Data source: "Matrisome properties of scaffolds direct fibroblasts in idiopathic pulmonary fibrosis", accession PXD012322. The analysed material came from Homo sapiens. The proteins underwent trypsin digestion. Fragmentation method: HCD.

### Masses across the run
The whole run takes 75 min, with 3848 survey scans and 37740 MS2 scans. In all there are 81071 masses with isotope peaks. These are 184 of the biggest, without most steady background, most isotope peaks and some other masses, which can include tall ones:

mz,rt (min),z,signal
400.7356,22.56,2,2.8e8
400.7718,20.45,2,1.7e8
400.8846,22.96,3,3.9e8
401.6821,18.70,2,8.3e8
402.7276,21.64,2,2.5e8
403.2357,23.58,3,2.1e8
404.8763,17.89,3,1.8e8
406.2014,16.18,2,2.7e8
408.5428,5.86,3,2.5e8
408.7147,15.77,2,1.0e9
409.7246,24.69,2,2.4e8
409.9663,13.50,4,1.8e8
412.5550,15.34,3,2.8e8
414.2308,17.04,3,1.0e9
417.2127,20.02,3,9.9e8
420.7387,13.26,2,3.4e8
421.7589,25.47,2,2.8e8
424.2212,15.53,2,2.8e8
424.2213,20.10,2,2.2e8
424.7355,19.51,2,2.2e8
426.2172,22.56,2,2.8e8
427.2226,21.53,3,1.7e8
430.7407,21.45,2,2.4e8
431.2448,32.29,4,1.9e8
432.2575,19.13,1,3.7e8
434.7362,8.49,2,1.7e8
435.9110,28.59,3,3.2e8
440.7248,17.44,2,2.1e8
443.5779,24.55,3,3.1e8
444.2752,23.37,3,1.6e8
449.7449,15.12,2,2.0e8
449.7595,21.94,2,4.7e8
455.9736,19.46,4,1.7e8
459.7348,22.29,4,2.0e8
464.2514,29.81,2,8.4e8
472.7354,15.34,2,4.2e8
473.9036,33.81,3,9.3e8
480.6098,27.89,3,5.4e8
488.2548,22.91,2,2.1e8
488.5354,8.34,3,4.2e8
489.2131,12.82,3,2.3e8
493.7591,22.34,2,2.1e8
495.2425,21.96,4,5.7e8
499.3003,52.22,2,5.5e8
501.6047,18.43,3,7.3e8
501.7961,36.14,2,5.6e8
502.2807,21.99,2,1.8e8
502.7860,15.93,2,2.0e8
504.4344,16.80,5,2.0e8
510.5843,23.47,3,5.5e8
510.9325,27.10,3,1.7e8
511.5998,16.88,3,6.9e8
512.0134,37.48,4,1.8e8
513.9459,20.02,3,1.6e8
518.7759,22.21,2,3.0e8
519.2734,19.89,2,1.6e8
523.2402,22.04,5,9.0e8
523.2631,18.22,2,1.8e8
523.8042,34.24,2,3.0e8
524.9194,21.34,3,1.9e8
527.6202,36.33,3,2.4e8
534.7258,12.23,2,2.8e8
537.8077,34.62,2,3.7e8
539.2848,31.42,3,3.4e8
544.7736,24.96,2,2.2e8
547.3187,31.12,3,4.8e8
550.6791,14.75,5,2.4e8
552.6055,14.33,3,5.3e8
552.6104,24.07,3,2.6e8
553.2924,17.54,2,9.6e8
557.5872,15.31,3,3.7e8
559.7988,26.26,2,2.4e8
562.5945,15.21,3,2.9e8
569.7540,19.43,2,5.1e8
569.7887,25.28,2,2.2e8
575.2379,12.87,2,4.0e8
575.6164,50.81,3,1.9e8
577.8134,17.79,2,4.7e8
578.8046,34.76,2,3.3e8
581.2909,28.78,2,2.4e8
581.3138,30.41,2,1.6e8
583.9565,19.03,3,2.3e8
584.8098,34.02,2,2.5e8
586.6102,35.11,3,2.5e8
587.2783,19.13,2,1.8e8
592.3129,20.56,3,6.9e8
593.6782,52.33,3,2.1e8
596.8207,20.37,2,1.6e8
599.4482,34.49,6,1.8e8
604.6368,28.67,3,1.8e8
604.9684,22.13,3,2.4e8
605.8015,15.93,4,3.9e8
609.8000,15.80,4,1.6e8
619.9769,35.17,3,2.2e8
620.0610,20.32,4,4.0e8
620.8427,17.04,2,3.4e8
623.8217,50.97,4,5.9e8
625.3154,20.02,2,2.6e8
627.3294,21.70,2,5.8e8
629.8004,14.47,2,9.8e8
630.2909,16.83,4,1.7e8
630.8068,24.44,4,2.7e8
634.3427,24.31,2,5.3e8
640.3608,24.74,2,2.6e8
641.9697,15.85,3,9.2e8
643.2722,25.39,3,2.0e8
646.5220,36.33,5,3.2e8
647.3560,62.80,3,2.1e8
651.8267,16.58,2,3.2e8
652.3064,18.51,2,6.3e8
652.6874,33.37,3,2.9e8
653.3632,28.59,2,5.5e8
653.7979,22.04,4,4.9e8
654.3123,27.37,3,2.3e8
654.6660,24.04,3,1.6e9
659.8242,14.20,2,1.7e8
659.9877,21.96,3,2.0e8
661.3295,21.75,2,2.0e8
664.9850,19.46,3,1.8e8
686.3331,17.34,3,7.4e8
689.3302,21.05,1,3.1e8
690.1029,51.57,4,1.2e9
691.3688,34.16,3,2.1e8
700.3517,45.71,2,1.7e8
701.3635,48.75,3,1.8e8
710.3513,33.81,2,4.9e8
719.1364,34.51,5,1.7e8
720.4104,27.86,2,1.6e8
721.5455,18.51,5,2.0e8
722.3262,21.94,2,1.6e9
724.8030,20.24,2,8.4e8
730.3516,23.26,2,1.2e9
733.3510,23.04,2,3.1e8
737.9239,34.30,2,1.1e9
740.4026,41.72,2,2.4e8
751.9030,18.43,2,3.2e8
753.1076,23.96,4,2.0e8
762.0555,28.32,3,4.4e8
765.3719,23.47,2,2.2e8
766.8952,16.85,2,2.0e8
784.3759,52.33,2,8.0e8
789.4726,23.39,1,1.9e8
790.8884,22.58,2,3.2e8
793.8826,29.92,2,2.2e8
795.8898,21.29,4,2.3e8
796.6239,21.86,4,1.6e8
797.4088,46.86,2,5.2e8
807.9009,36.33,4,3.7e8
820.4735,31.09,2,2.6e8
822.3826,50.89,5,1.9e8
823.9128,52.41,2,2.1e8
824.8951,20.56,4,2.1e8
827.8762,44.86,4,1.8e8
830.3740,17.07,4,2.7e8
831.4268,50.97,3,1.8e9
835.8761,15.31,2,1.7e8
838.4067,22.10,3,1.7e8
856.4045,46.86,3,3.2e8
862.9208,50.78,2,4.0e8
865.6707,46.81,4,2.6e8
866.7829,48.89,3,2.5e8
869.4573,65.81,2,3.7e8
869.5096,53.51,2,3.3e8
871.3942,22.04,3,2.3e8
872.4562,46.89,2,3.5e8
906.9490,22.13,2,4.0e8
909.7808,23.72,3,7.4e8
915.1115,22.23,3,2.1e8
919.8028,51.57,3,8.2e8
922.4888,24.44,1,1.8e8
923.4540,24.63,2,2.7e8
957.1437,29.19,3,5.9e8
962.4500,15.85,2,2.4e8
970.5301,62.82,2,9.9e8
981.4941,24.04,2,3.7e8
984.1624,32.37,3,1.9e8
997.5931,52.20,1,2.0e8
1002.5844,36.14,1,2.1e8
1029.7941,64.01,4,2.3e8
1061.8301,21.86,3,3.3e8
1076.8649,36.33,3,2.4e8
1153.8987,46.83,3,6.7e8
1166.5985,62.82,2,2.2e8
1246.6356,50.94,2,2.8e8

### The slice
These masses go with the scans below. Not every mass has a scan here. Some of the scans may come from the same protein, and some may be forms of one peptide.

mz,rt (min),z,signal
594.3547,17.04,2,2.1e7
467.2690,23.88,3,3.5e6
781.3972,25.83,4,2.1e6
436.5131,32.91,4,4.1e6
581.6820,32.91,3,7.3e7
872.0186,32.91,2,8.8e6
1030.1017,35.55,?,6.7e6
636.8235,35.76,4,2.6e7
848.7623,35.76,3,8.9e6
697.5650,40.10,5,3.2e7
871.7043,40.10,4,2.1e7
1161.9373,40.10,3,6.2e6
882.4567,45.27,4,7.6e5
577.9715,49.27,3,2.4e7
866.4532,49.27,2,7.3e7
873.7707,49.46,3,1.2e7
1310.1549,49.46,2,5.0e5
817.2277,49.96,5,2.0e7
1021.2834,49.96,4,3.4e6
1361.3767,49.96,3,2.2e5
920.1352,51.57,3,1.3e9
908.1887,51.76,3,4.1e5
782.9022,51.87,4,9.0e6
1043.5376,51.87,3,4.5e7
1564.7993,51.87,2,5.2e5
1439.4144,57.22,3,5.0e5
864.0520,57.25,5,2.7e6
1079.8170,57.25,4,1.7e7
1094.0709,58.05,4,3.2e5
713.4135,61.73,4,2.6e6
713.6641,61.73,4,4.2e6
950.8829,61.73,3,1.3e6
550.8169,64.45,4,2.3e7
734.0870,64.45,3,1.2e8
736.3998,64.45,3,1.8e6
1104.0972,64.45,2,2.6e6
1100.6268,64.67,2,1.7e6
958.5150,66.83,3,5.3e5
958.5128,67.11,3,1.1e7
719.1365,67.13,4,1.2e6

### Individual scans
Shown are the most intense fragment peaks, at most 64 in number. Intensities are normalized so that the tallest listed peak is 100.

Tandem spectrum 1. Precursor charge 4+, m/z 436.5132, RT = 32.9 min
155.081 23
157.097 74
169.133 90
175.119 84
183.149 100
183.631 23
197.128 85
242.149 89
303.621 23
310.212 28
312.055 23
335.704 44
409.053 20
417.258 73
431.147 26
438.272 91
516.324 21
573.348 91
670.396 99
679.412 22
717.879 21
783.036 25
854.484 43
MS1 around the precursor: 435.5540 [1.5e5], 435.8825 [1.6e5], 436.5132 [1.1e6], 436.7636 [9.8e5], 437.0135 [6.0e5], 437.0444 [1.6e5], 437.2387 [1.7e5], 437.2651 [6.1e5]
Marked peaks:
175.119  y_1 +R
417.258  y_4 +GGK
516.324  y_5 +V
573.348  y_6 +G
670.396  y_7 +P
335.704  y_7 2+
854.484  y_9 +PS
242.149  b_2 +LQ
438.272  b_4 +PV
679.412  b_6 +LQ
155.081  internal-PG
157.097  internal-GV
169.133  internal-PV-CO
197.128  internal-PV
310.212  internal-PVL
Proposed sequence: LQPVLQPLPSPGVGGKR
Match confidence: secure

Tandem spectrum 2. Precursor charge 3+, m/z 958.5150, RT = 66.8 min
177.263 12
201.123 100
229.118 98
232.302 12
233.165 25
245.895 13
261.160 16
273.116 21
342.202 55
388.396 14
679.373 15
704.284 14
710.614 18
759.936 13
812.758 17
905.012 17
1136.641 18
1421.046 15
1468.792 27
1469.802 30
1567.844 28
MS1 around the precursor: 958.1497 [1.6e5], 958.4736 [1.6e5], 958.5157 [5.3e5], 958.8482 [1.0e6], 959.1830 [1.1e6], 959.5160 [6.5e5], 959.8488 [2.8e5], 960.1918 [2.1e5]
Marked peaks:
1136.641  y_9
1468.792  y_12 +GQF
1567.844  y_13 +V
229.118  b_2 +DI
342.202  b_3 +L
201.123  a_2
233.165  internal-LF-CO
261.160  internal-LF
273.116  internal-SAN
1469.802  y_12 iso1
Proposed sequence: DILFLFDGSANLVGQFPVVRDFLYK
Match confidence: uncertain

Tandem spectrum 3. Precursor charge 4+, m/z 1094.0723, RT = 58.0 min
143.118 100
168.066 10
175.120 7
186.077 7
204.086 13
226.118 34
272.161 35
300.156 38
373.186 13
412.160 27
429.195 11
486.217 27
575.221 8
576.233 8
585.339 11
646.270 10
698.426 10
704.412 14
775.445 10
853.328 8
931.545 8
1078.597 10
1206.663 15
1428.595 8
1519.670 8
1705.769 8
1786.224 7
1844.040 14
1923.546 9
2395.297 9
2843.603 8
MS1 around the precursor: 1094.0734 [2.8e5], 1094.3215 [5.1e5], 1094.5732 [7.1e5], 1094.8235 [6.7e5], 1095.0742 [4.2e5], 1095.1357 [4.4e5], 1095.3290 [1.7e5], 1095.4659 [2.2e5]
Marked peaks:
175.120  y_1 +R
704.412  y_6
775.445  y_7 +A
931.545  y_9 +GV
1078.597  y_10 +F
1206.663  y_11 +Q
1844.040  y_17
300.156  b_2 +(+57.02)-IE
429.195  b_3 +E
486.217  b_4 +G
143.118  a_1
272.161  a_2
226.118  internal-PQ
373.186  internal-PQF
585.339  internal-PQFLV
698.426  internal-PQFLVL
Proposed sequence: (+57.02)-IEEGVPQFLVLISSGKSDDEVDDPAVELKQFGVAPFTIAR
Match confidence: uncertain

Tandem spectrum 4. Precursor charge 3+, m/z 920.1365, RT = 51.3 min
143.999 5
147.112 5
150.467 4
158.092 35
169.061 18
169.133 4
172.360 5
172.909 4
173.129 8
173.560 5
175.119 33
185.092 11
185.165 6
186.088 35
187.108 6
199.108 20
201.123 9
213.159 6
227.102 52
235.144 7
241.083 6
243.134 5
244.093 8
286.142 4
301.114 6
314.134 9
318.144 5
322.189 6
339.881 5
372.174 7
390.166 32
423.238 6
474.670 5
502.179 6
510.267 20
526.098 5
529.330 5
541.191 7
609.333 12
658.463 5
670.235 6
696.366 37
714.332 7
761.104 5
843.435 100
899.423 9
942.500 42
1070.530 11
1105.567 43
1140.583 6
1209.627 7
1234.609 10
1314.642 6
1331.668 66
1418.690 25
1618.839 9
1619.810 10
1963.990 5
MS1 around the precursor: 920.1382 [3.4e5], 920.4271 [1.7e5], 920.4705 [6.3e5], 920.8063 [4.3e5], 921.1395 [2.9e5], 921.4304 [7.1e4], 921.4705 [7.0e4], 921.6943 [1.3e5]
Marked peaks:
175.119  y_1 +R
322.189  y_2 +F
423.238  y_3 +T
510.267  y_4 +S
609.333  y_5 +V
696.366  y_6 +S
843.435  y_7 +F
942.500  y_8 +V
1105.567  y_9 +Y
1234.609  y_10 +E
1331.668  y_11 +P
1418.690  y_12 +S
1618.839  y_14 +SL
186.088  b_2 +NA
301.114  b_3 +D
899.423  b_8
1140.583  b_10 +KI
1314.642  y_11-NH3
169.061  b_2-NH3
541.191  b_5-NH3
670.235  b_6-NH3
1209.627  b_11-H2O
158.092  a_2
173.129  internal-IS-CO
185.092  internal-SP
185.165  internal-LV-CO
187.108  internal-SV
199.108  internal-PE-CO
201.123  internal-IS
213.159  internal-LV
227.102  internal-PE
243.134  internal-EL
244.093  internal-DQ
314.134  internal-SPE
372.174  internal-EEL
390.166  internal-PEY
502.179  internal-DQEE
Proposed sequence: NADQEELVKISLSPEYVFSVSTFR
Match confidence: secure

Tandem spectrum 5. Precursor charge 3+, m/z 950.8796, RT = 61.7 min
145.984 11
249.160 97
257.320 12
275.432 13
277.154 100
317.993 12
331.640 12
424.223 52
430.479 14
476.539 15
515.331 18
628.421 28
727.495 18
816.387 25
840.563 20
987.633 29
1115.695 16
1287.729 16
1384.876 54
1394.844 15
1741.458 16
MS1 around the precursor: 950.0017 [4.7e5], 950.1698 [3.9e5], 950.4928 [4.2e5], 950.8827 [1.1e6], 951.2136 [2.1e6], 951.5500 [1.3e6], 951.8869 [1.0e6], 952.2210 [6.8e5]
Marked peaks:
515.331  y_5
628.421  y_6 +L
727.495  y_7 +V
840.563  y_8 +L
987.633  y_9 +F
1115.695  y_10 +Q
1384.876  y_13 +GVL
1287.729  y_24 2+
277.154  b_2 +YI
424.223  b_3 +F
249.160  a_2
Proposed sequence: YIFVKSAGSRIEDGVLQFLVLLVAGR
Match confidence: probable

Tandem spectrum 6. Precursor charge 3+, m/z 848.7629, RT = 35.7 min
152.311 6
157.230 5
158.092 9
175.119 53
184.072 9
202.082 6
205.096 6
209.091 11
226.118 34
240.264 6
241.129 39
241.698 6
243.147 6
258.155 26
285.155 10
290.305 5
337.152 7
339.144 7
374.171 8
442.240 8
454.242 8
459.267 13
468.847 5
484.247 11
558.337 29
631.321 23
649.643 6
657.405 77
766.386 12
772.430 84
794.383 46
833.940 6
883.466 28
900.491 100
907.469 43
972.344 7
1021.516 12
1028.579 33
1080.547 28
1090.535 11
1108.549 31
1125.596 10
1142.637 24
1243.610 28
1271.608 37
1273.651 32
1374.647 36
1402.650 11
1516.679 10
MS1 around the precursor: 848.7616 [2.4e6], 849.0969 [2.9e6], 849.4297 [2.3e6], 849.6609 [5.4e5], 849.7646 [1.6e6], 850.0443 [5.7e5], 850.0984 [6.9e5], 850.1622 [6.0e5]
Marked peaks:
175.119  y_1 +R
459.267  y_4 +NAV
558.337  y_5 +V
657.405  y_6 +V
772.430  y_7 +D
900.491  y_8 +Q
1028.579  y_9 +K
1142.637  y_10 +N
1273.651  y_11 +M
258.155  b_2 +TR
484.247  b_4 +PE
631.321  b_5 +F
794.383  b_6 +Y
907.469  b_7 +L
454.242  b_7 2+
1021.516  b_8 +N
1108.549  b_9 +S
1271.608  b_10 +Y
1402.650  b_11 +M
1516.679  b_12 +N
158.092  y_1-NH3
442.240  y_4-NH3
883.466  y_8-NH3
1125.596  y_10-NH3
241.129  b_2-NH3
1090.535  b_9-H2O
766.386  a_6
1080.547  a_9
1243.610  a_10
1374.647  a_11
184.072  internal-NS-H2O
202.082  internal-NS
243.147  internal-NK
285.155  internal-VNA
374.171  internal-PEF
Proposed sequence: TRPEFYLNSYMNKQDVVNAVR
Match confidence: secure

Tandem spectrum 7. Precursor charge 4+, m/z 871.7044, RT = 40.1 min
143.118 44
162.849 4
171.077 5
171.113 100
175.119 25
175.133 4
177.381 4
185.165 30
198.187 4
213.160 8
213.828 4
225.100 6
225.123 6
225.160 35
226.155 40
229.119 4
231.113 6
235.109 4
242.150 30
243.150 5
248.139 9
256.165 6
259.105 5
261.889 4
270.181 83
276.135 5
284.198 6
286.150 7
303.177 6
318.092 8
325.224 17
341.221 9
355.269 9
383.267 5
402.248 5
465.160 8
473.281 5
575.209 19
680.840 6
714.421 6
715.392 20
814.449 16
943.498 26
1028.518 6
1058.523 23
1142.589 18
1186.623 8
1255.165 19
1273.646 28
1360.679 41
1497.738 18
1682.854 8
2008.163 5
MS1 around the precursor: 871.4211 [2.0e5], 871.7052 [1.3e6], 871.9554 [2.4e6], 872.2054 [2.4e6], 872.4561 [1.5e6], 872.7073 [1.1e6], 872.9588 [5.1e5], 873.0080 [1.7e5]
Marked peaks:
175.119  y_1 +R
303.177  y_2 +Q
402.248  y_3 +V
473.281  y_4 +A
715.392  y_6 +QN
814.449  y_7 +V
943.498  y_8 +E
1058.523  y_9 +D
1186.623  y_10 +K
1273.646  y_11 +S
1360.679  y_12 +S
680.840  y_12 2+
1497.738  y_13 +H
1028.518  y_18 2+
1142.589  y_20 2+ +VE
1255.165  y_22 2+ +PK
171.113  b_2 +VA
270.181  b_3 +V
383.267  b_4 +I
286.150  y_2-NH3
143.118  a_2
355.269  a_4
185.165  internal-VI-CO
213.160  internal-VI
225.100  internal-HS
226.155  internal-PK
229.119  internal-VE
235.109  internal-FS
242.150  internal-IQ
248.139  internal-QF-CO
276.135  internal-QF
284.198  internal-AVI
318.092  internal-SDD
325.224  internal-PKV
341.221  internal-VIQ
465.160  internal-FSDD
714.421  internal-PKVEFL
Proposed sequence: VAVIQFSDDPKVEFLLNAHSSKDEVQNAVQR
Match confidence: secure

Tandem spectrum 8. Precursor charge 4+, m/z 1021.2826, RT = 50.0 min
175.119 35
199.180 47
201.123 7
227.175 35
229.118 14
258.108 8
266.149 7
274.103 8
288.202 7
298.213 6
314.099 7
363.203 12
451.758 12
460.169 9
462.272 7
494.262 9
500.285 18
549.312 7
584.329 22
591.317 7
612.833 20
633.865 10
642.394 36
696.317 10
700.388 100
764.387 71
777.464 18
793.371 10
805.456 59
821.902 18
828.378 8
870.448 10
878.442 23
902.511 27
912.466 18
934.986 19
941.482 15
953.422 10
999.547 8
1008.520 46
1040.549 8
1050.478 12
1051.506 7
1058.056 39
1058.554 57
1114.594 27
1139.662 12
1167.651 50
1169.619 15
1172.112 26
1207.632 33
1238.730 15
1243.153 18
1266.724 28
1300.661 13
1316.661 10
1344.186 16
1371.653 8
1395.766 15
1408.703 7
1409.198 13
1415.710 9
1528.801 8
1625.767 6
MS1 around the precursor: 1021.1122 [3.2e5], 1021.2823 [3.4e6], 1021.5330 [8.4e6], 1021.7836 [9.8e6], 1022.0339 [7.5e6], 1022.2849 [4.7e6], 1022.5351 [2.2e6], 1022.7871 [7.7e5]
Marked peaks:
175.119  y_1 +R
288.202  y_2 +I
700.388  y_6
912.466  y_8 +PD
612.833  y_11 2+ +GVR
764.387  y_14 2+ +SSE
821.902  y_15 2+ +D
878.442  y_16 2+ +I
934.986  y_17 2+ +L
1008.520  y_18 2+ +F
1058.056  y_19 2+ +V
1114.594  y_20 2+ +I
1172.112  y_21 2+ +D
1207.632  y_22 2+ +A
1243.153  y_23 2+ +A
1300.661  y_24 2+ +D
1344.186  y_25 2+ +S
1408.703  y_26 2+ +E
227.175  b_2 +LL
298.213  b_3 +A
642.394  b_6 +STR
805.456  b_7 +Y
902.511  b_8 +P
451.758  b_8 2+
500.285  b_9 2+ +P
1167.651  b_11 +PA
584.329  b_11 2+
1266.724  b_12 +V
633.865  b_12 2+
1395.766  b_13 +E
870.448  b_17 2+
1625.767  y_15-NH3
199.180  a_2
777.464  a_7
1139.662  a_11
1238.730  a_12
201.123  internal-VE-CO
229.118  internal-VE
258.108  internal-DAA
266.149  internal-PPA
274.103  internal-SDA
363.203  internal-PPPA
462.272  internal-PPPAV
494.262  internal-PPAVE
591.317  internal-PPPAVE
1058.554  y_19 2+ iso1
1409.198  y_26 2+ iso1
Proposed sequence: LLASTRYPPPAVESDAADIVFLIDSSEGVRPDGFAHIR
Match confidence: secure

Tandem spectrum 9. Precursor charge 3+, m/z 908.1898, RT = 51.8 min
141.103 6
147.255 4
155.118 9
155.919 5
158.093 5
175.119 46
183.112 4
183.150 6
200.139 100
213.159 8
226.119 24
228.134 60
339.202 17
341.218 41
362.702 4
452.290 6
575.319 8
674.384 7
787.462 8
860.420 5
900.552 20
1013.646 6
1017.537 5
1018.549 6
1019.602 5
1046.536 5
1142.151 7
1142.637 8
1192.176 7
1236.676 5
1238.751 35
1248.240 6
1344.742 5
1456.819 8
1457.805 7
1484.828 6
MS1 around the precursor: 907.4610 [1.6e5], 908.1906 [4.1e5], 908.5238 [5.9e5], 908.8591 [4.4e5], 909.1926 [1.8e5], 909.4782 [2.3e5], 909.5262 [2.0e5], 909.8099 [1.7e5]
Marked peaks:
175.119  y_1 +R
575.319  y_5
674.384  y_6 +V
787.462  y_7 +I
900.552  y_8 +L
1013.646  y_9 +L
1238.751  y_11 +PQ
1019.602  y_19 2+
1142.151  y_22 2+ +SSA
228.134  b_2 +NI
341.218  b_3 +L
1484.828  b_15
158.093  y_1-NH3
200.139  a_2
1456.819  a_15
213.159  internal-LV
226.119  internal-PQ
339.202  internal-PQL
452.290  internal-PQLL
Proposed sequence: NILVSSAGSRITEGVPQLLIVLTADR
Match confidence: probable

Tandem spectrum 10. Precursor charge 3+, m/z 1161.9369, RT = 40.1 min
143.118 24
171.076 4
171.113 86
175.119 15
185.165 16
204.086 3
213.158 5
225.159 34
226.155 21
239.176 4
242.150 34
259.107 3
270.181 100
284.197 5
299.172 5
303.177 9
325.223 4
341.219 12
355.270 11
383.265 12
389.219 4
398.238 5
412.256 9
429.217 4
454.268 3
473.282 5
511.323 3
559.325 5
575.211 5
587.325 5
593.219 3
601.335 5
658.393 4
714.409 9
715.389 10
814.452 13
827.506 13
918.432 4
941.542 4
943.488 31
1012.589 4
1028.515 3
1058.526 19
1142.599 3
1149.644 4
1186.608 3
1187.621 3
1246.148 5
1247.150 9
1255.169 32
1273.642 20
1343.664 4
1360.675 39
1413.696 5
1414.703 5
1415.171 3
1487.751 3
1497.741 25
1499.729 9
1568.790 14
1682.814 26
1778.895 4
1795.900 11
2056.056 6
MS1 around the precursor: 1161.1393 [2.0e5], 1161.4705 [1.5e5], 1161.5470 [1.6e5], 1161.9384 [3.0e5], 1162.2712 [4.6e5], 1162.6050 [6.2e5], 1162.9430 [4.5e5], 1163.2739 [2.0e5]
The same neutral mass as scan 7, at another charge and at about the same time. Shared peaks include that scan's y_9, y_10, y_11, y_12, y_13, y_18 2+, y_20 2+ and y_22 2+.
Marked peaks:
175.119  y_1 +R
303.177  y_2 +Q
473.282  y_4 +AV
587.325  y_5 +N
715.389  y_6 +Q
814.452  y_7 +V
943.488  y_8 +E
1058.526  y_9 +D
1186.608  y_10 +K
1273.642  y_11 +S
1360.675  y_12 +S
1497.741  y_13 +H
1568.790  y_14 +A
1682.814  y_15 +N
1795.900  y_16 +L
2056.056  y_18 +FL
1028.515  y_18 2+
1142.599  y_20 2+ +VE
1255.169  y_22 2+ +PK
1413.696  y_25 2+ +SDD
171.113  b_2 +VA
270.181  b_3 +V
383.265  b_4 +I
511.323  b_5 +Q
658.393  b_6 +F
1343.664  y_12-NH3
1778.895  y_16-NH3
1246.148  y_22-H2O 2+
143.118  a_2
355.270  a_4
185.165  internal-VI-CO
213.158  internal-VI
226.155  internal-PK
242.150  internal-IQ
284.197  internal-AVI
299.172  internal-LNA
325.223  internal-PKV
341.219  internal-VIQ
389.219  internal-IQF
412.256  internal-AVIQ
454.268  internal-PKVE
601.335  internal-PKVEF
1187.621  y_10 iso1
Proposed sequence: VAVIQFSDDPKVEFLLNAHSSKDEVQNAVQR
Match confidence: secure

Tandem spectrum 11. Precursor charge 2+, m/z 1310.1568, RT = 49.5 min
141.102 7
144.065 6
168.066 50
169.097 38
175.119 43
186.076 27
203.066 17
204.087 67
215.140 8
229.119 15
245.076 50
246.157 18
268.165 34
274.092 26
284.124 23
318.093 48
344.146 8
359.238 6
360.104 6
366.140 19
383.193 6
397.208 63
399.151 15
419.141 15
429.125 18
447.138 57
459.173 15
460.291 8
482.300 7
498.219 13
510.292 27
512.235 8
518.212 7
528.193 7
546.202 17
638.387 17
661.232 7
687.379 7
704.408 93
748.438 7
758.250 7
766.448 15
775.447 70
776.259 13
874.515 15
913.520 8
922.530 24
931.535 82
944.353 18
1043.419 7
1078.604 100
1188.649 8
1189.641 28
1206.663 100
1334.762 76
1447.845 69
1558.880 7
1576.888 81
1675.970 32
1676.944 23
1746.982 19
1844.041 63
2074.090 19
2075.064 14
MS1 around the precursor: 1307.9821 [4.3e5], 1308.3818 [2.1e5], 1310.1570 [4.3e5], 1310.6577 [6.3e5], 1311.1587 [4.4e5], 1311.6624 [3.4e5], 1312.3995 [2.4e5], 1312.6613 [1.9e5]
Marked peaks:
175.119  y_1 +R
246.157  y_2 +A
359.238  y_3 +I
460.291  y_4 +T
704.408  y_6 +PF
775.447  y_7 +A
874.515  y_8 +V
931.535  y_9 +G
1078.604  y_10 +F
1206.663  y_11 +Q
1334.762  y_12 +K
1447.845  y_13 +L
1576.888  y_14 +E
1675.970  y_15 +V
1746.982  y_16 +A
1844.041  y_17 +P
922.530  y_17 2+
2074.090  y_19 +DD
203.066  b_2 +SD
318.093  b_3 +D
447.138  b_4 +E
546.202  b_5 +V
661.232  b_6 +D
776.259  b_7 +D
944.353  b_9 +PA
1043.419  b_10 +V
687.379  y_6-NH3
913.520  y_9-H2O
1188.649  y_11-H2O
1189.641  y_11-NH3
1558.880  y_14-H2O
429.125  b_4-H2O
528.193  b_5-H2O
758.250  b_7-H2O
419.141  a_4
518.212  a_5
141.102  internal-PA-CO
169.097  internal-PA
215.140  internal-TI
229.119  internal-EV
245.076  internal-DE
268.165  internal-PAV
284.124  internal-DPA
344.146  internal-DEV
360.104  internal-DDE
383.193  internal-DPAV
397.208  internal-PAVE
399.151  internal-DDPA
459.173  internal-DDEV
510.292  internal-PAVEL
638.387  internal-PAVELK
Proposed sequence: SDDEVDDPAVELKQFGVAPFTIAR
Match confidence: secure

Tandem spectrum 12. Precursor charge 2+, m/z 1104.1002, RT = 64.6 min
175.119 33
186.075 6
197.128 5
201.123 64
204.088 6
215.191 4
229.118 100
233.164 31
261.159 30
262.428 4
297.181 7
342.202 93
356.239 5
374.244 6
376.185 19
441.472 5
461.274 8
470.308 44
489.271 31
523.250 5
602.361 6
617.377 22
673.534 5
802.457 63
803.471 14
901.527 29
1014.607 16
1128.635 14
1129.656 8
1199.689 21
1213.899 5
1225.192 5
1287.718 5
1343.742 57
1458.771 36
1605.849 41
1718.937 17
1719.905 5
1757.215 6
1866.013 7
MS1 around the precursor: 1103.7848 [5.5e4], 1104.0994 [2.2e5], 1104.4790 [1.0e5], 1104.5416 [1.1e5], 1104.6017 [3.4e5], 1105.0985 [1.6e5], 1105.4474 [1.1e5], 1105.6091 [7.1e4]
Marked peaks:
175.119  y_1 +R
470.308  y_4 +PVV
617.377  y_5 +F
802.457  y_7 +GQ
901.527  y_8 +V
1014.607  y_9 +L
1199.689  y_11 +AN
1343.742  y_13 +GS
1458.771  y_14 +D
1605.849  y_15 +F
1718.937  y_16 +L
229.118  b_2 +DI
342.202  b_3 +L
489.271  b_4 +F
602.361  b_5 +L
201.123  a_2
461.274  a_4
197.128  internal-PV
233.164  internal-LF-CO
261.159  internal-LF
374.244  internal-ILF
376.185  internal-LFD
Proposed sequence: DILFLFDGSANLVGQFPVVR
Match confidence: secure

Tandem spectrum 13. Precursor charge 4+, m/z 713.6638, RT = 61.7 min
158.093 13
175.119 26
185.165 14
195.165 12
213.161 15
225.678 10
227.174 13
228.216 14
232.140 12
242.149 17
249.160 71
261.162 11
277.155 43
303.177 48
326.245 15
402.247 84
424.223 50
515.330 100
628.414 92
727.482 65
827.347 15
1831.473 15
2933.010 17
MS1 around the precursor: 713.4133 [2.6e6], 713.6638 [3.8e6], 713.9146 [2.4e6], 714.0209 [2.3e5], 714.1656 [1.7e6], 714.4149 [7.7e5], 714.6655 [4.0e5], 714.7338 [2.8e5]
Marked peaks:
175.119  y_1 +R
232.140  y_2 +G
303.177  y_3 +A
402.247  y_4 +V
515.330  y_5 +L
628.414  y_6 +L
727.482  y_7 +V
277.155  b_2 +YI
424.223  b_3 +F
158.093  y_1-NH3
249.160  a_2
185.165  internal-VL-CO
213.161  internal-VL
227.174  internal-LL
242.149  internal-LQ
261.162  internal-IF
326.245  internal-LVL
Proposed sequence: YIFVKSAGSRIEDGVLQFLVLLVAGR via the M+1 peak
Match confidence: probable

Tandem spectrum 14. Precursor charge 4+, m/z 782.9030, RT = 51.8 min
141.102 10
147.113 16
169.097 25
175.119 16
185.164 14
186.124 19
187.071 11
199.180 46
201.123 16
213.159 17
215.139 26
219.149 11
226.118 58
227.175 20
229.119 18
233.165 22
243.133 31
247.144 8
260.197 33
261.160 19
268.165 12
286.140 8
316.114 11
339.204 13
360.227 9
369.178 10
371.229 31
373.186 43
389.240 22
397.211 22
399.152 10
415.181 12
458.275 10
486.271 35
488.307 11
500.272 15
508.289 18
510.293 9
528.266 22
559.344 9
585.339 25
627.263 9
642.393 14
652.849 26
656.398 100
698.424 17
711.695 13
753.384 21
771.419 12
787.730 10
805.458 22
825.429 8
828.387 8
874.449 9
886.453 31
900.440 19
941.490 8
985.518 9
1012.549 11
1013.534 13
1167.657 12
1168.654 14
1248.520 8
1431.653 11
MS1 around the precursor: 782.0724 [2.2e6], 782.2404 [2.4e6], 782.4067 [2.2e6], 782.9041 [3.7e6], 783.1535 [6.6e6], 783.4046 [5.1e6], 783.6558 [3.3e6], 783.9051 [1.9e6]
Marked peaks:
147.113  y_1 +K
260.197  y_2 +L
389.240  y_3 +E
488.307  y_4 +V
559.344  y_5 +A
656.398  y_6 +P
771.419  y_7 +D
886.453  y_8 +D
985.518  y_9 +V
1431.653  y_13
243.133  b_2 +IE
528.266  b_5 +EGV
753.384  b_7 +PQ
900.440  b_8 +F
1013.534  b_9 +L
371.229  y_3-H2O
941.490  b_18-H2O 2+
215.139  a_2
500.272  a_5
268.165  internal-PAV
286.140  internal-EGV
316.114  internal-EEG
360.227  internal-FLV
373.186  internal-PQF
399.152  internal-DDPA
415.181  internal-EEGV
486.271  internal-PQFL
510.293  internal-PAVEL
585.339  internal-PQFLV
698.424  internal-PQFLVL
Proposed sequence: IEEGVPQFLVLISSGKSDDEVDDPAVELK
Match confidence: secure

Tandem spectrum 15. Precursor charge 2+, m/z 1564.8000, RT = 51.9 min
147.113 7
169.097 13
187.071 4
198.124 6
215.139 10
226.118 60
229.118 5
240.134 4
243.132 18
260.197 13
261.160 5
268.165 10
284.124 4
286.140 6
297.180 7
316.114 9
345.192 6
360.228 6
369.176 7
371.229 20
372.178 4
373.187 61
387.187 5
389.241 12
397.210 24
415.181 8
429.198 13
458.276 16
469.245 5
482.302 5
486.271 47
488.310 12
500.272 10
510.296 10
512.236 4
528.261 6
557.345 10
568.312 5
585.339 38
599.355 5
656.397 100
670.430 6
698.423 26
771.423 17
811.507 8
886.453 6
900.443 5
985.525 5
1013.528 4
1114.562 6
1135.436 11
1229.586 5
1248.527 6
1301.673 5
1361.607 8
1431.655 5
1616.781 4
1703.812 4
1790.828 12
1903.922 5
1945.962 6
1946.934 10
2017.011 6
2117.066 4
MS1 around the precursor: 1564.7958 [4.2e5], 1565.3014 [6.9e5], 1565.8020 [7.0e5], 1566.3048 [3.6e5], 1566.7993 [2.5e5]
Same neutral mass as scan 14, at another charge and at about the same time. Recurring here: scan 14's y_2, y_3, y_4, y_6, y_7, y_8, y_9 and y_13.
Marked peaks:
147.113  y_1 +K
260.197  y_2 +L
389.241  y_3 +E
488.310  y_4 +V
656.397  y_6 +PA
771.423  y_7 +D
886.453  y_8 +D
985.525  y_9 +V
1114.562  y_10 +E
1229.586  y_11 +D
1431.655  y_13 +SD
1616.781  y_15 +GK
1703.812  y_16 +S
1790.828  y_17 +S
1903.922  y_18 +I
2017.011  y_19 +L
243.132  b_2 +IE
372.178  b_3 +E
429.198  b_4 +G
528.261  b_5 +V
900.443  b_8 +PQF
1013.528  b_9 +L
371.229  y_3-H2O
215.139  a_2
500.272  a_5
268.165  internal-PAV
284.124  internal-DPA
286.140  internal-EGV
316.114  internal-EEG
360.228  internal-FLV
373.187  internal-PQF
397.210  internal-PAVE
415.181  internal-EEGV
486.271  internal-PQFL
510.296  internal-PAVEL
585.339  internal-PQFLV
698.423  internal-PQFLVL
Proposed sequence: IEEGVPQFLVLISSGKSDDEVDDPAVELK
Match confidence: secure

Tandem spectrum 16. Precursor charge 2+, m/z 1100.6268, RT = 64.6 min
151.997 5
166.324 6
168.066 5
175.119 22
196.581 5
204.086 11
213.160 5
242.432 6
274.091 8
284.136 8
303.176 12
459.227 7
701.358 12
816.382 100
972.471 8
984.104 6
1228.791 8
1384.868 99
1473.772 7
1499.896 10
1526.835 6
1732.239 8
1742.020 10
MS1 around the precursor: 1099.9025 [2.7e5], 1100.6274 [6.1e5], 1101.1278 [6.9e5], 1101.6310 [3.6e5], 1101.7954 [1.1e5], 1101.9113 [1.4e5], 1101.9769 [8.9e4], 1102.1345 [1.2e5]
Marked peaks:
175.119  y_1 +R
303.176  y_3 +AG
1228.791  y_11
1384.868  y_13 +GV
1499.896  y_14 +D
1742.020  y_16 +IE
459.227  b_5
701.358  b_7 +IE
816.382  b_8 +D
972.471  b_10 +GV
1473.772  b_14
213.160  internal-VL
Proposed sequence: SAGSRIEDGVLQFLVLLVAGR
Match confidence: probable

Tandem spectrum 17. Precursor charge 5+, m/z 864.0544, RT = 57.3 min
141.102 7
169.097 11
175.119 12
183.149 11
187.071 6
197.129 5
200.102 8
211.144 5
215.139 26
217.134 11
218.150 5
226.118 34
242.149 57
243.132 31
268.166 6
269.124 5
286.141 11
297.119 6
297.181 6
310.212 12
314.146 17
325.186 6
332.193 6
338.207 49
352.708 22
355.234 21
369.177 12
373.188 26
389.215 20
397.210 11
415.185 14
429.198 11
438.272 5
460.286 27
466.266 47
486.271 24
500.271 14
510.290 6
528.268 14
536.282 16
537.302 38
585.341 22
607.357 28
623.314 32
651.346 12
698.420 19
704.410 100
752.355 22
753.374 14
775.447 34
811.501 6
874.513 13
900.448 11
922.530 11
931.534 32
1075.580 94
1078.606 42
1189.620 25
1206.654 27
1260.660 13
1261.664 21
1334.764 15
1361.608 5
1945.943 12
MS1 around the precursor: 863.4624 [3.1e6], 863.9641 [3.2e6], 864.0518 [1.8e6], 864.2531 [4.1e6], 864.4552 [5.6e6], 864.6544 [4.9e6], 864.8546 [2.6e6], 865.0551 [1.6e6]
Against scan 15, this peptide measures about 1187.65 Da heavier. Recurring here: that scan's b_2, b_4, b_5 and b_8. Shifted by that mass: that scan's y_1 to 1334.764 (y_12 here).
Marked peaks:
175.119  y_1 +R
460.286  y_4 +TIA
607.357  y_5 +F
704.410  y_6 +P
352.708  y_6 2+
775.447  y_7 +A
874.513  y_8 +V
931.534  y_9 +G
466.266  y_9 2+
1078.606  y_10 +F
1206.654  y_11 +Q
1334.764  y_12 +K
922.530  y_17 2+
243.132  b_2 +IE
429.198  b_4 +EG
528.268  b_5 +V
753.374  b_7 +PQ
900.448  b_8 +F
1189.620  y_11-NH3
215.139  a_2
500.271  a_5
141.102  internal-PA-CO
169.097  internal-PA
187.071  internal-EG
197.129  internal-VP
226.118  internal-PQ
268.166  internal-PAV
286.141  internal-EGV
325.186  internal-VPQ
373.188  internal-PQF
397.210  internal-PAVE
415.185  internal-EEGV
486.271  internal-PQFL
510.290  internal-PAVEL
585.341  internal-PQFLV
698.420  internal-PQFLVL
Proposed sequence: IEEGVPQFLVLISSGKSDDEVDDPAVELKQFGVAPFTIAR
Match confidence: probable

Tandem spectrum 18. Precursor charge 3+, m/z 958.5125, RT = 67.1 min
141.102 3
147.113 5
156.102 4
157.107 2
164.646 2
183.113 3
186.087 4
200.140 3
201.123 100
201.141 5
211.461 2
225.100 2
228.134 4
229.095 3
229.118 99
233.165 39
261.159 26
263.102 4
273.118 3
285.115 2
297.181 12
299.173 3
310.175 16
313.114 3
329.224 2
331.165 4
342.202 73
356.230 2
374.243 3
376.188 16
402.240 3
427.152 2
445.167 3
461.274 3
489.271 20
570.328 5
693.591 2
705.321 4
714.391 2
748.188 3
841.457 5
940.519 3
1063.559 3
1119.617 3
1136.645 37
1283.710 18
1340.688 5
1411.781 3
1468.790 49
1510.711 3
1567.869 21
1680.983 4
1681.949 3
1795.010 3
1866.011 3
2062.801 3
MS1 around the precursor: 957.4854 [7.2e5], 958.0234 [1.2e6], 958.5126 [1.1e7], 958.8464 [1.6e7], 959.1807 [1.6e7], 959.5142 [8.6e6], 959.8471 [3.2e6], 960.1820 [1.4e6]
Relative to scan 12, this peptide measures about 666.33 Da heavier. The peaks in common include that scan's b_2, b_3 and b_4. Moved by the same mass: scan 12's y_1 to 841.457 (y_6 here), y_4 to 1136.645 (y_9 here), y_5 to 1283.710 (y_10 here), y_7 to 1468.790 (y_12 here), y_8 to 1567.869 (y_13 here).
Marked peaks:
147.113  y_1 +K
310.175  y_2 +Y
570.328  y_4 +FL
841.457  y_6 +RD
940.519  y_7 +V
1136.645  y_9 +PV
1283.710  y_10 +F
1411.781  y_11 +Q
1468.790  y_12 +G
1567.869  y_13 +V
1795.010  y_15 +NL
1866.011  y_16 +A
229.118  b_2 +DI
342.202  b_3 +L
489.271  b_4 +F
1119.617  y_9-NH3
201.123  a_2
461.274  a_4
186.087  internal-AN
200.140  internal-NL-CO
228.134  internal-NL
233.165  internal-LF-CO
261.159  internal-LF
263.102  internal-FD
273.118  internal-SAN
299.173  internal-ANL
374.243  internal-ILF
376.188  internal-LFD
714.391  internal-PVVRDF
Proposed sequence: DILFLFDGSANLVGQFPVVRDFLYK
Match confidence: secure

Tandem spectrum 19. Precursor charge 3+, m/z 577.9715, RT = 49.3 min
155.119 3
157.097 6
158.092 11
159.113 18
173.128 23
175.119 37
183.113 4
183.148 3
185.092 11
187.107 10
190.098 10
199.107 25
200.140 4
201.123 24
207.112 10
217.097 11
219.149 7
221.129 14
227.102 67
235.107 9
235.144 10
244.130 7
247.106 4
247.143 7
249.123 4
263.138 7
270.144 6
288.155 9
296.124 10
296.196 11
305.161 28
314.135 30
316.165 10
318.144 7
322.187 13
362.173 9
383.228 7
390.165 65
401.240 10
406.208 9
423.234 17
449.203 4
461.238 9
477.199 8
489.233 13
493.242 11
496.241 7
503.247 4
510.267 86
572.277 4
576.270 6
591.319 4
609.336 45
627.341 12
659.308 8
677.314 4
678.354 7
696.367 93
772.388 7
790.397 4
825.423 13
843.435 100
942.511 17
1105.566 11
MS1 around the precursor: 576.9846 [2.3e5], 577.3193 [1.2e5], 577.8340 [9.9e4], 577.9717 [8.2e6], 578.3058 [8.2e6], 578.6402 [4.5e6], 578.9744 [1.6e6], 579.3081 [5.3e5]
Relative to scan 4, this peptide measures about 1026.49 Da lighter. Shared peaks include scan 4's y_2, y_3, y_4, y_5, y_6, y_7, y_8 and y_9.
Marked peaks:
175.119  y_1 +R
322.187  y_2 +F
423.234  y_3 +T
510.267  y_4 +S
609.336  y_5 +V
696.367  y_6 +S
843.435  y_7 +F
942.511  y_8 +V
1105.566  y_9 +Y
201.123  b_2 +IS
401.240  b_4 +LS
627.341  b_6 +PE
790.397  b_7 +Y
158.092  y_1-NH3
305.161  y_2-NH3
406.208  y_3-NH3
493.242  y_4-NH3
591.319  y_5-H2O
678.354  y_6-H2O
825.423  y_7-H2O
183.113  b_2-H2O
296.196  b_3-H2O
383.228  b_4-H2O
772.388  b_7-H2O
173.128  a_2
157.097  internal-SP-CO
159.113  internal-SV-CO
185.092  internal-SP
187.107  internal-SV
199.107  internal-PE-CO
207.112  internal-FS-CO
217.097  internal-FS-H2O
219.149  internal-VF-CO
221.129  internal-TF-CO
227.102  internal-PE
235.107  internal-FS
235.144  internal-YV-CO
247.143  internal-VF
249.123  internal-TF
263.138  internal-YV
270.144  internal-SLS-H2O
288.155  internal-SLS
296.124  internal-SPE-H2O
314.135  internal-SPE
390.165  internal-PEY
477.199  internal-SPEY
489.233  internal-PEYV
Proposed sequence: ISLSPEYVFSVSTFR
Match confidence: secure

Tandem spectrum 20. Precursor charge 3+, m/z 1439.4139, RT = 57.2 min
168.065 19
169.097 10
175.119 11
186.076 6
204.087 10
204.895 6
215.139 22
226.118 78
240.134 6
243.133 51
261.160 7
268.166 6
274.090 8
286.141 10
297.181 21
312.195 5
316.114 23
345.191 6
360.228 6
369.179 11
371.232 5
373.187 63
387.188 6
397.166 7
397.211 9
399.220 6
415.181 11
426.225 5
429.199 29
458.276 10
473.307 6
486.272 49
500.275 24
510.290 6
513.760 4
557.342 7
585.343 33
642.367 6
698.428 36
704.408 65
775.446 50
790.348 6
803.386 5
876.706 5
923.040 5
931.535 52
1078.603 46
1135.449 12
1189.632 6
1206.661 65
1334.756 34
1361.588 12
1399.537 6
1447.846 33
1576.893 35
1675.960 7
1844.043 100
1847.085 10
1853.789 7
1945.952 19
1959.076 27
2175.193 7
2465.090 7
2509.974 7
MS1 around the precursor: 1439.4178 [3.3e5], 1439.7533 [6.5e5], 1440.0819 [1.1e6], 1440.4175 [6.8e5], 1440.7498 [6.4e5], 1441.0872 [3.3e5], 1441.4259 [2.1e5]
The same neutral mass as scan 17, at another charge and at about the same time. The peaks in common include that scan's b_4, y_1, y_6, y_7, y_9, y_10, y_11 and y_12.
Marked peaks:
175.119  y_1 +R
704.408  y_6
775.446  y_7 +A
931.535  y_9 +GV
1078.603  y_10 +F
1206.661  y_11 +Q
1334.756  y_12 +K
1447.846  y_13 +L
1576.893  y_14 +E
1675.960  y_15 +V
1844.043  y_17 +PA
1959.076  y_18 +D
243.133  b_2 +IE
429.199  b_4 +EG
1189.632  y_11-NH3
215.139  a_2
169.097  internal-PA
226.118  internal-PQ
261.160  internal-FL
268.166  internal-PAV
286.141  internal-EGV
316.114  internal-EEG
360.228  internal-FLV
373.187  internal-PQF
397.211  internal-PAVE
415.181  internal-EEGV
486.272  internal-PQFL
510.290  internal-PAVEL
585.343  internal-PQFLV
698.428  internal-PQFLVL
Proposed sequence: IEEGVPQFLVLISSGKSDDEVDDPAVELKQFGVAPFTIAR
Match confidence: probable

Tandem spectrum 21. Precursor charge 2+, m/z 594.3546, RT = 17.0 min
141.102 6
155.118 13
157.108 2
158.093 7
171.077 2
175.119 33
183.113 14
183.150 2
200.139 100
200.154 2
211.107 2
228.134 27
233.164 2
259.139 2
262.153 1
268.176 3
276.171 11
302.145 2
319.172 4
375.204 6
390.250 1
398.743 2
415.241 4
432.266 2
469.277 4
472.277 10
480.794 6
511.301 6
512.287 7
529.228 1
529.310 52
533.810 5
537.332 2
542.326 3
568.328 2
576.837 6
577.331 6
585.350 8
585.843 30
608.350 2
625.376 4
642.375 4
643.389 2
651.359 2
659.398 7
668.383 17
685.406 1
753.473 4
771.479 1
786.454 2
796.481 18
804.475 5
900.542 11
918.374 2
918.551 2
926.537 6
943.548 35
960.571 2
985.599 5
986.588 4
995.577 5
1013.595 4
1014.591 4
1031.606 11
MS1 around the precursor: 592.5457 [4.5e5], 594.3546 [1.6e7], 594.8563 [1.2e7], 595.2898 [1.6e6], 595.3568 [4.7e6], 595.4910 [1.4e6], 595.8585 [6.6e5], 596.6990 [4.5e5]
Marked peaks:
175.119  y_1 +R
262.153  y_2 +S
319.172  y_3 +G
529.310  y_5 +PL
685.406  y_6 +R
960.571  y_8 +FK
480.794  y_8 2+
537.332  y_9 2+ +I
228.134  b_2 +NI
375.204  b_3 +F
659.398  b_5 +KR
1013.595  b_9
157.108  y_1-H2O
158.093  y_1-NH3
302.145  y_3-NH3
511.301  y_5-H2O
512.287  y_5-NH3
668.383  y_6-NH3
796.481  y_7-NH3
398.743  y_7-NH3 2+
943.548  y_8-NH3
472.277  y_8-NH3 2+
211.107  b_2-NH3
642.375  b_5-NH3
995.577  b_9-H2O
200.139  a_2
985.599  a_9
585.350  p-H2O 2+
585.843  p-NH3 2+
276.171  internal-FK
1014.591  b_9 iso1
Proposed sequence: NIFKRPLGSR
Match confidence: secure

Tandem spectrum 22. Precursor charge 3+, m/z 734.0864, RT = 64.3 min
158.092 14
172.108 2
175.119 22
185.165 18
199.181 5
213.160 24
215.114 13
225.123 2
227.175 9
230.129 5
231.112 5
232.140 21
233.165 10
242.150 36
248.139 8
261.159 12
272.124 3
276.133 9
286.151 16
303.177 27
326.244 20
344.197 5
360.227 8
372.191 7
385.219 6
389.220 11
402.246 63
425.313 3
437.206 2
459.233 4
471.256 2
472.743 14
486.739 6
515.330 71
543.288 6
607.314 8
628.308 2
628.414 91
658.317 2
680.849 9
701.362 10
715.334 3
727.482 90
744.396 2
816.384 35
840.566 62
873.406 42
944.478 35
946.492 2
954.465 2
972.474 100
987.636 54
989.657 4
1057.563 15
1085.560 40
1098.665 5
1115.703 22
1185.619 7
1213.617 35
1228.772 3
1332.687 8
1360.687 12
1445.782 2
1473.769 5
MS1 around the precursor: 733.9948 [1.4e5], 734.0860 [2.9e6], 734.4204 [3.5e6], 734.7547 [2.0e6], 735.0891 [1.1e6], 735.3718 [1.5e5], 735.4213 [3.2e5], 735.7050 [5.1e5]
The same neutral mass as scan 16, at another charge and at about the same time. Recurring here: that scan's b_5, b_7, b_8, b_10, b_14, y_1, y_3 and y_11.
Marked peaks:
175.119  y_1 +R
232.140  y_2 +G
303.177  y_3 +A
402.246  y_4 +V
515.330  y_5 +L
628.414  y_6 +L
727.482  y_7 +V
840.566  y_8 +L
987.636  y_9 +F
1115.703  y_10 +Q
1228.772  y_11 +L
459.233  b_5
701.362  b_7 +IE
816.384  b_8 +D
873.406  b_9 +G
437.206  b_9 2+
972.474  b_10 +V
486.739  b_10 2+
1085.560  b_11 +L
543.288  b_11 2+
1213.617  b_12 +Q
607.314  b_12 2+
1360.687  b_13 +F
680.849  b_13 2+
1473.769  b_14 +L
158.092  y_1-NH3
215.114  y_2-NH3
286.151  y_3-NH3
385.219  y_4-NH3
1098.665  y_10-NH3
954.465  b_10-H2O
944.478  a_10
1057.563  a_11
1185.619  a_12
1332.687  a_13
1445.782  a_14
185.165  internal-VL-CO
199.181  internal-LL-CO
213.160  internal-VL
227.175  internal-LL
233.165  internal-FL-CO
242.150  internal-LQ
248.139  internal-QF-CO
261.159  internal-FL
272.124  internal-DGV
276.133  internal-QF
326.244  internal-LVL
360.227  internal-FLV
389.220  internal-LQF
425.313  internal-VLLV
Proposed sequence: SAGSRIEDGVLQFLVLLVAGR
Match confidence: secure

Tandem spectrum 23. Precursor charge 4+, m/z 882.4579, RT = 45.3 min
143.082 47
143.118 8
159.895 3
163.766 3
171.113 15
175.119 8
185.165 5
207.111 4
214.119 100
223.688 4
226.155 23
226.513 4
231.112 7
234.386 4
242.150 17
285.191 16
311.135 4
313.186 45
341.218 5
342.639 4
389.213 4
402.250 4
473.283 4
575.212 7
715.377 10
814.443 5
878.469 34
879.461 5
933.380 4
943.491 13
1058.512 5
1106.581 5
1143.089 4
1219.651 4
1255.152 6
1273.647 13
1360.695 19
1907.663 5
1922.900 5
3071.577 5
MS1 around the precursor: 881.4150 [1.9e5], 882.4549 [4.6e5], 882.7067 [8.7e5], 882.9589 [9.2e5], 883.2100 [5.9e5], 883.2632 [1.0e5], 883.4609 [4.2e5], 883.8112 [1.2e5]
Marked peaks:
175.119  y_1 +R
402.250  y_3 +VQ
473.283  y_4 +A
715.377  y_6 +QN
814.443  y_7 +V
943.491  y_8 +E
1058.512  y_9 +D
1273.647  y_11 +SK
1360.695  y_12 +S
1255.152  y_22 2+
143.082  b_1 +(+43.01)-V
214.119  b_2 +A
313.186  b_3 +V
285.191  a_3
143.118  internal-AV-CO
171.113  internal-AV
226.155  internal-PK
242.150  internal-IQ
341.218  internal-VIQ
Proposed sequence: (+43.01)-VAVIQFSDDPKVEFLLNAHSSKDEVQNAVQR
Match confidence: uncertain

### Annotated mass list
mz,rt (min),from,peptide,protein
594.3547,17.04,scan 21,NIFKRPLGSR,COL6A3
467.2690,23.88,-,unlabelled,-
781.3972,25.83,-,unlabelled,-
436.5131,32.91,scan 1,LQPVLQPLPSPGVGGKR,COL6A3
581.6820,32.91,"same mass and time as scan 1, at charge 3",LQPVLQPLPSPGVGGKR,COL6A3
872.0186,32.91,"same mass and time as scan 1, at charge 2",LQPVLQPLPSPGVGGKR,COL6A3
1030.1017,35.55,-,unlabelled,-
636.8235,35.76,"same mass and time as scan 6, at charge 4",TRPEFYLNSYMNKQDVVNAVR,COL6A3
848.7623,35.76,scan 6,TRPEFYLNSYMNKQDVVNAVR,COL6A3
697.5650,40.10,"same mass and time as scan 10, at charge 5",VAVIQFSDDPKVEFLLNAHSSKDEVQNAVQR,COL6A3
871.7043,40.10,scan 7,VAVIQFSDDPKVEFLLNAHSSKDEVQNAVQR,COL6A3
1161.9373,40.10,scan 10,VAVIQFSDDPKVEFLLNAHSSKDEVQNAVQR,COL6A3
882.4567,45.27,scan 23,(+43.01)-VAVIQFSDDPKVEFLLNAHSSKDEVQNAVQR (only a guess),"COL6A3, if the peptide is right"
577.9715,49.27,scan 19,ISLSPEYVFSVSTFR,COL6A3
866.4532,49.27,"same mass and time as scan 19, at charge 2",ISLSPEYVFSVSTFR,COL6A3
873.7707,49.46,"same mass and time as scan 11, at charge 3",SDDEVDDPAVELKQFGVAPFTIAR,COL6A3
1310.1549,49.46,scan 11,SDDEVDDPAVELKQFGVAPFTIAR,COL6A3
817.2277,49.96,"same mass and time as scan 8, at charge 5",LLASTRYPPPAVESDAADIVFLIDSSEGVRPDGFAHIR,COL6A3
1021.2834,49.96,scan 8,LLASTRYPPPAVESDAADIVFLIDSSEGVRPDGFAHIR,COL6A3
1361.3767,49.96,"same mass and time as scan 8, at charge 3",LLASTRYPPPAVESDAADIVFLIDSSEGVRPDGFAHIR,COL6A3
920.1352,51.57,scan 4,NADQEELVKISLSPEYVFSVSTFR,COL6A3
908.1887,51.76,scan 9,NILVSSAGSRITEGVPQLLIVLTADR,COL6A3
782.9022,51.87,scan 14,IEEGVPQFLVLISSGKSDDEVDDPAVELK,COL6A3
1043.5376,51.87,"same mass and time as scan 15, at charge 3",IEEGVPQFLVLISSGKSDDEVDDPAVELK,COL6A3
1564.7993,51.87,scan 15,IEEGVPQFLVLISSGKSDDEVDDPAVELK,COL6A3
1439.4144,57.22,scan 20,IEEGVPQFLVLISSGKSDDEVDDPAVELKQFGVAPFTIAR,COL6A3
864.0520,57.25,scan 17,IEEGVPQFLVLISSGKSDDEVDDPAVELKQFGVAPFTIAR,COL6A3
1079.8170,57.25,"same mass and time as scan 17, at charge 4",IEEGVPQFLVLISSGKSDDEVDDPAVELKQFGVAPFTIAR,COL6A3
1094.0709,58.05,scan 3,(+57.02)-IEEGVPQFLVLISSGKSDDEVDDPAVELKQFGVAPFTIAR (only a guess),"COL6A3, if the peptide is right"
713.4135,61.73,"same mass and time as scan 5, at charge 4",YIFVKSAGSRIEDGVLQFLVLLVAGR,COL6A3
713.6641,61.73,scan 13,YIFVKSAGSRIEDGVLQFLVLLVAGR via the M+1 peak,COL6A3
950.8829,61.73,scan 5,YIFVKSAGSRIEDGVLQFLVLLVAGR,COL6A3
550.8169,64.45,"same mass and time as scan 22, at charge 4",SAGSRIEDGVLQFLVLLVAGR,COL6A3
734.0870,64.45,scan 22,SAGSRIEDGVLQFLVLLVAGR,COL6A3
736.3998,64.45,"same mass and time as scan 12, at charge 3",DILFLFDGSANLVGQFPVVR,COL6A3
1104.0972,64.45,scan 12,DILFLFDGSANLVGQFPVVR,COL6A3
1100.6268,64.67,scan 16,SAGSRIEDGVLQFLVLLVAGR,COL6A3
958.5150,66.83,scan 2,DILFLFDGSANLVGQFPVVRDFLYK (uncertain),"COL6A3, if the peptide is right"
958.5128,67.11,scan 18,DILFLFDGSANLVGQFPVVRDFLYK,COL6A3
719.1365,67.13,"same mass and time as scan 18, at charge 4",DILFLFDGSANLVGQFPVVRDFLYK,COL6A3

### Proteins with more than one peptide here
- Scans 1, 4, 5, 6, 7, 8, 9, 10, 11, 12, 13, 14, 15, 16, 17, 18, 19, 20, 21 and 22: 15 peptides of Collagen alpha-3(VI) chain (COL6A3, P12111). These scans cover residues 837-861, 926-951, 1076-1096, 1118-1143, 1216-1232, 1271-1301, 1322-1395 and 1419-1456 of its 3177 residues. Scans 2, 3 and 23 may belong here too.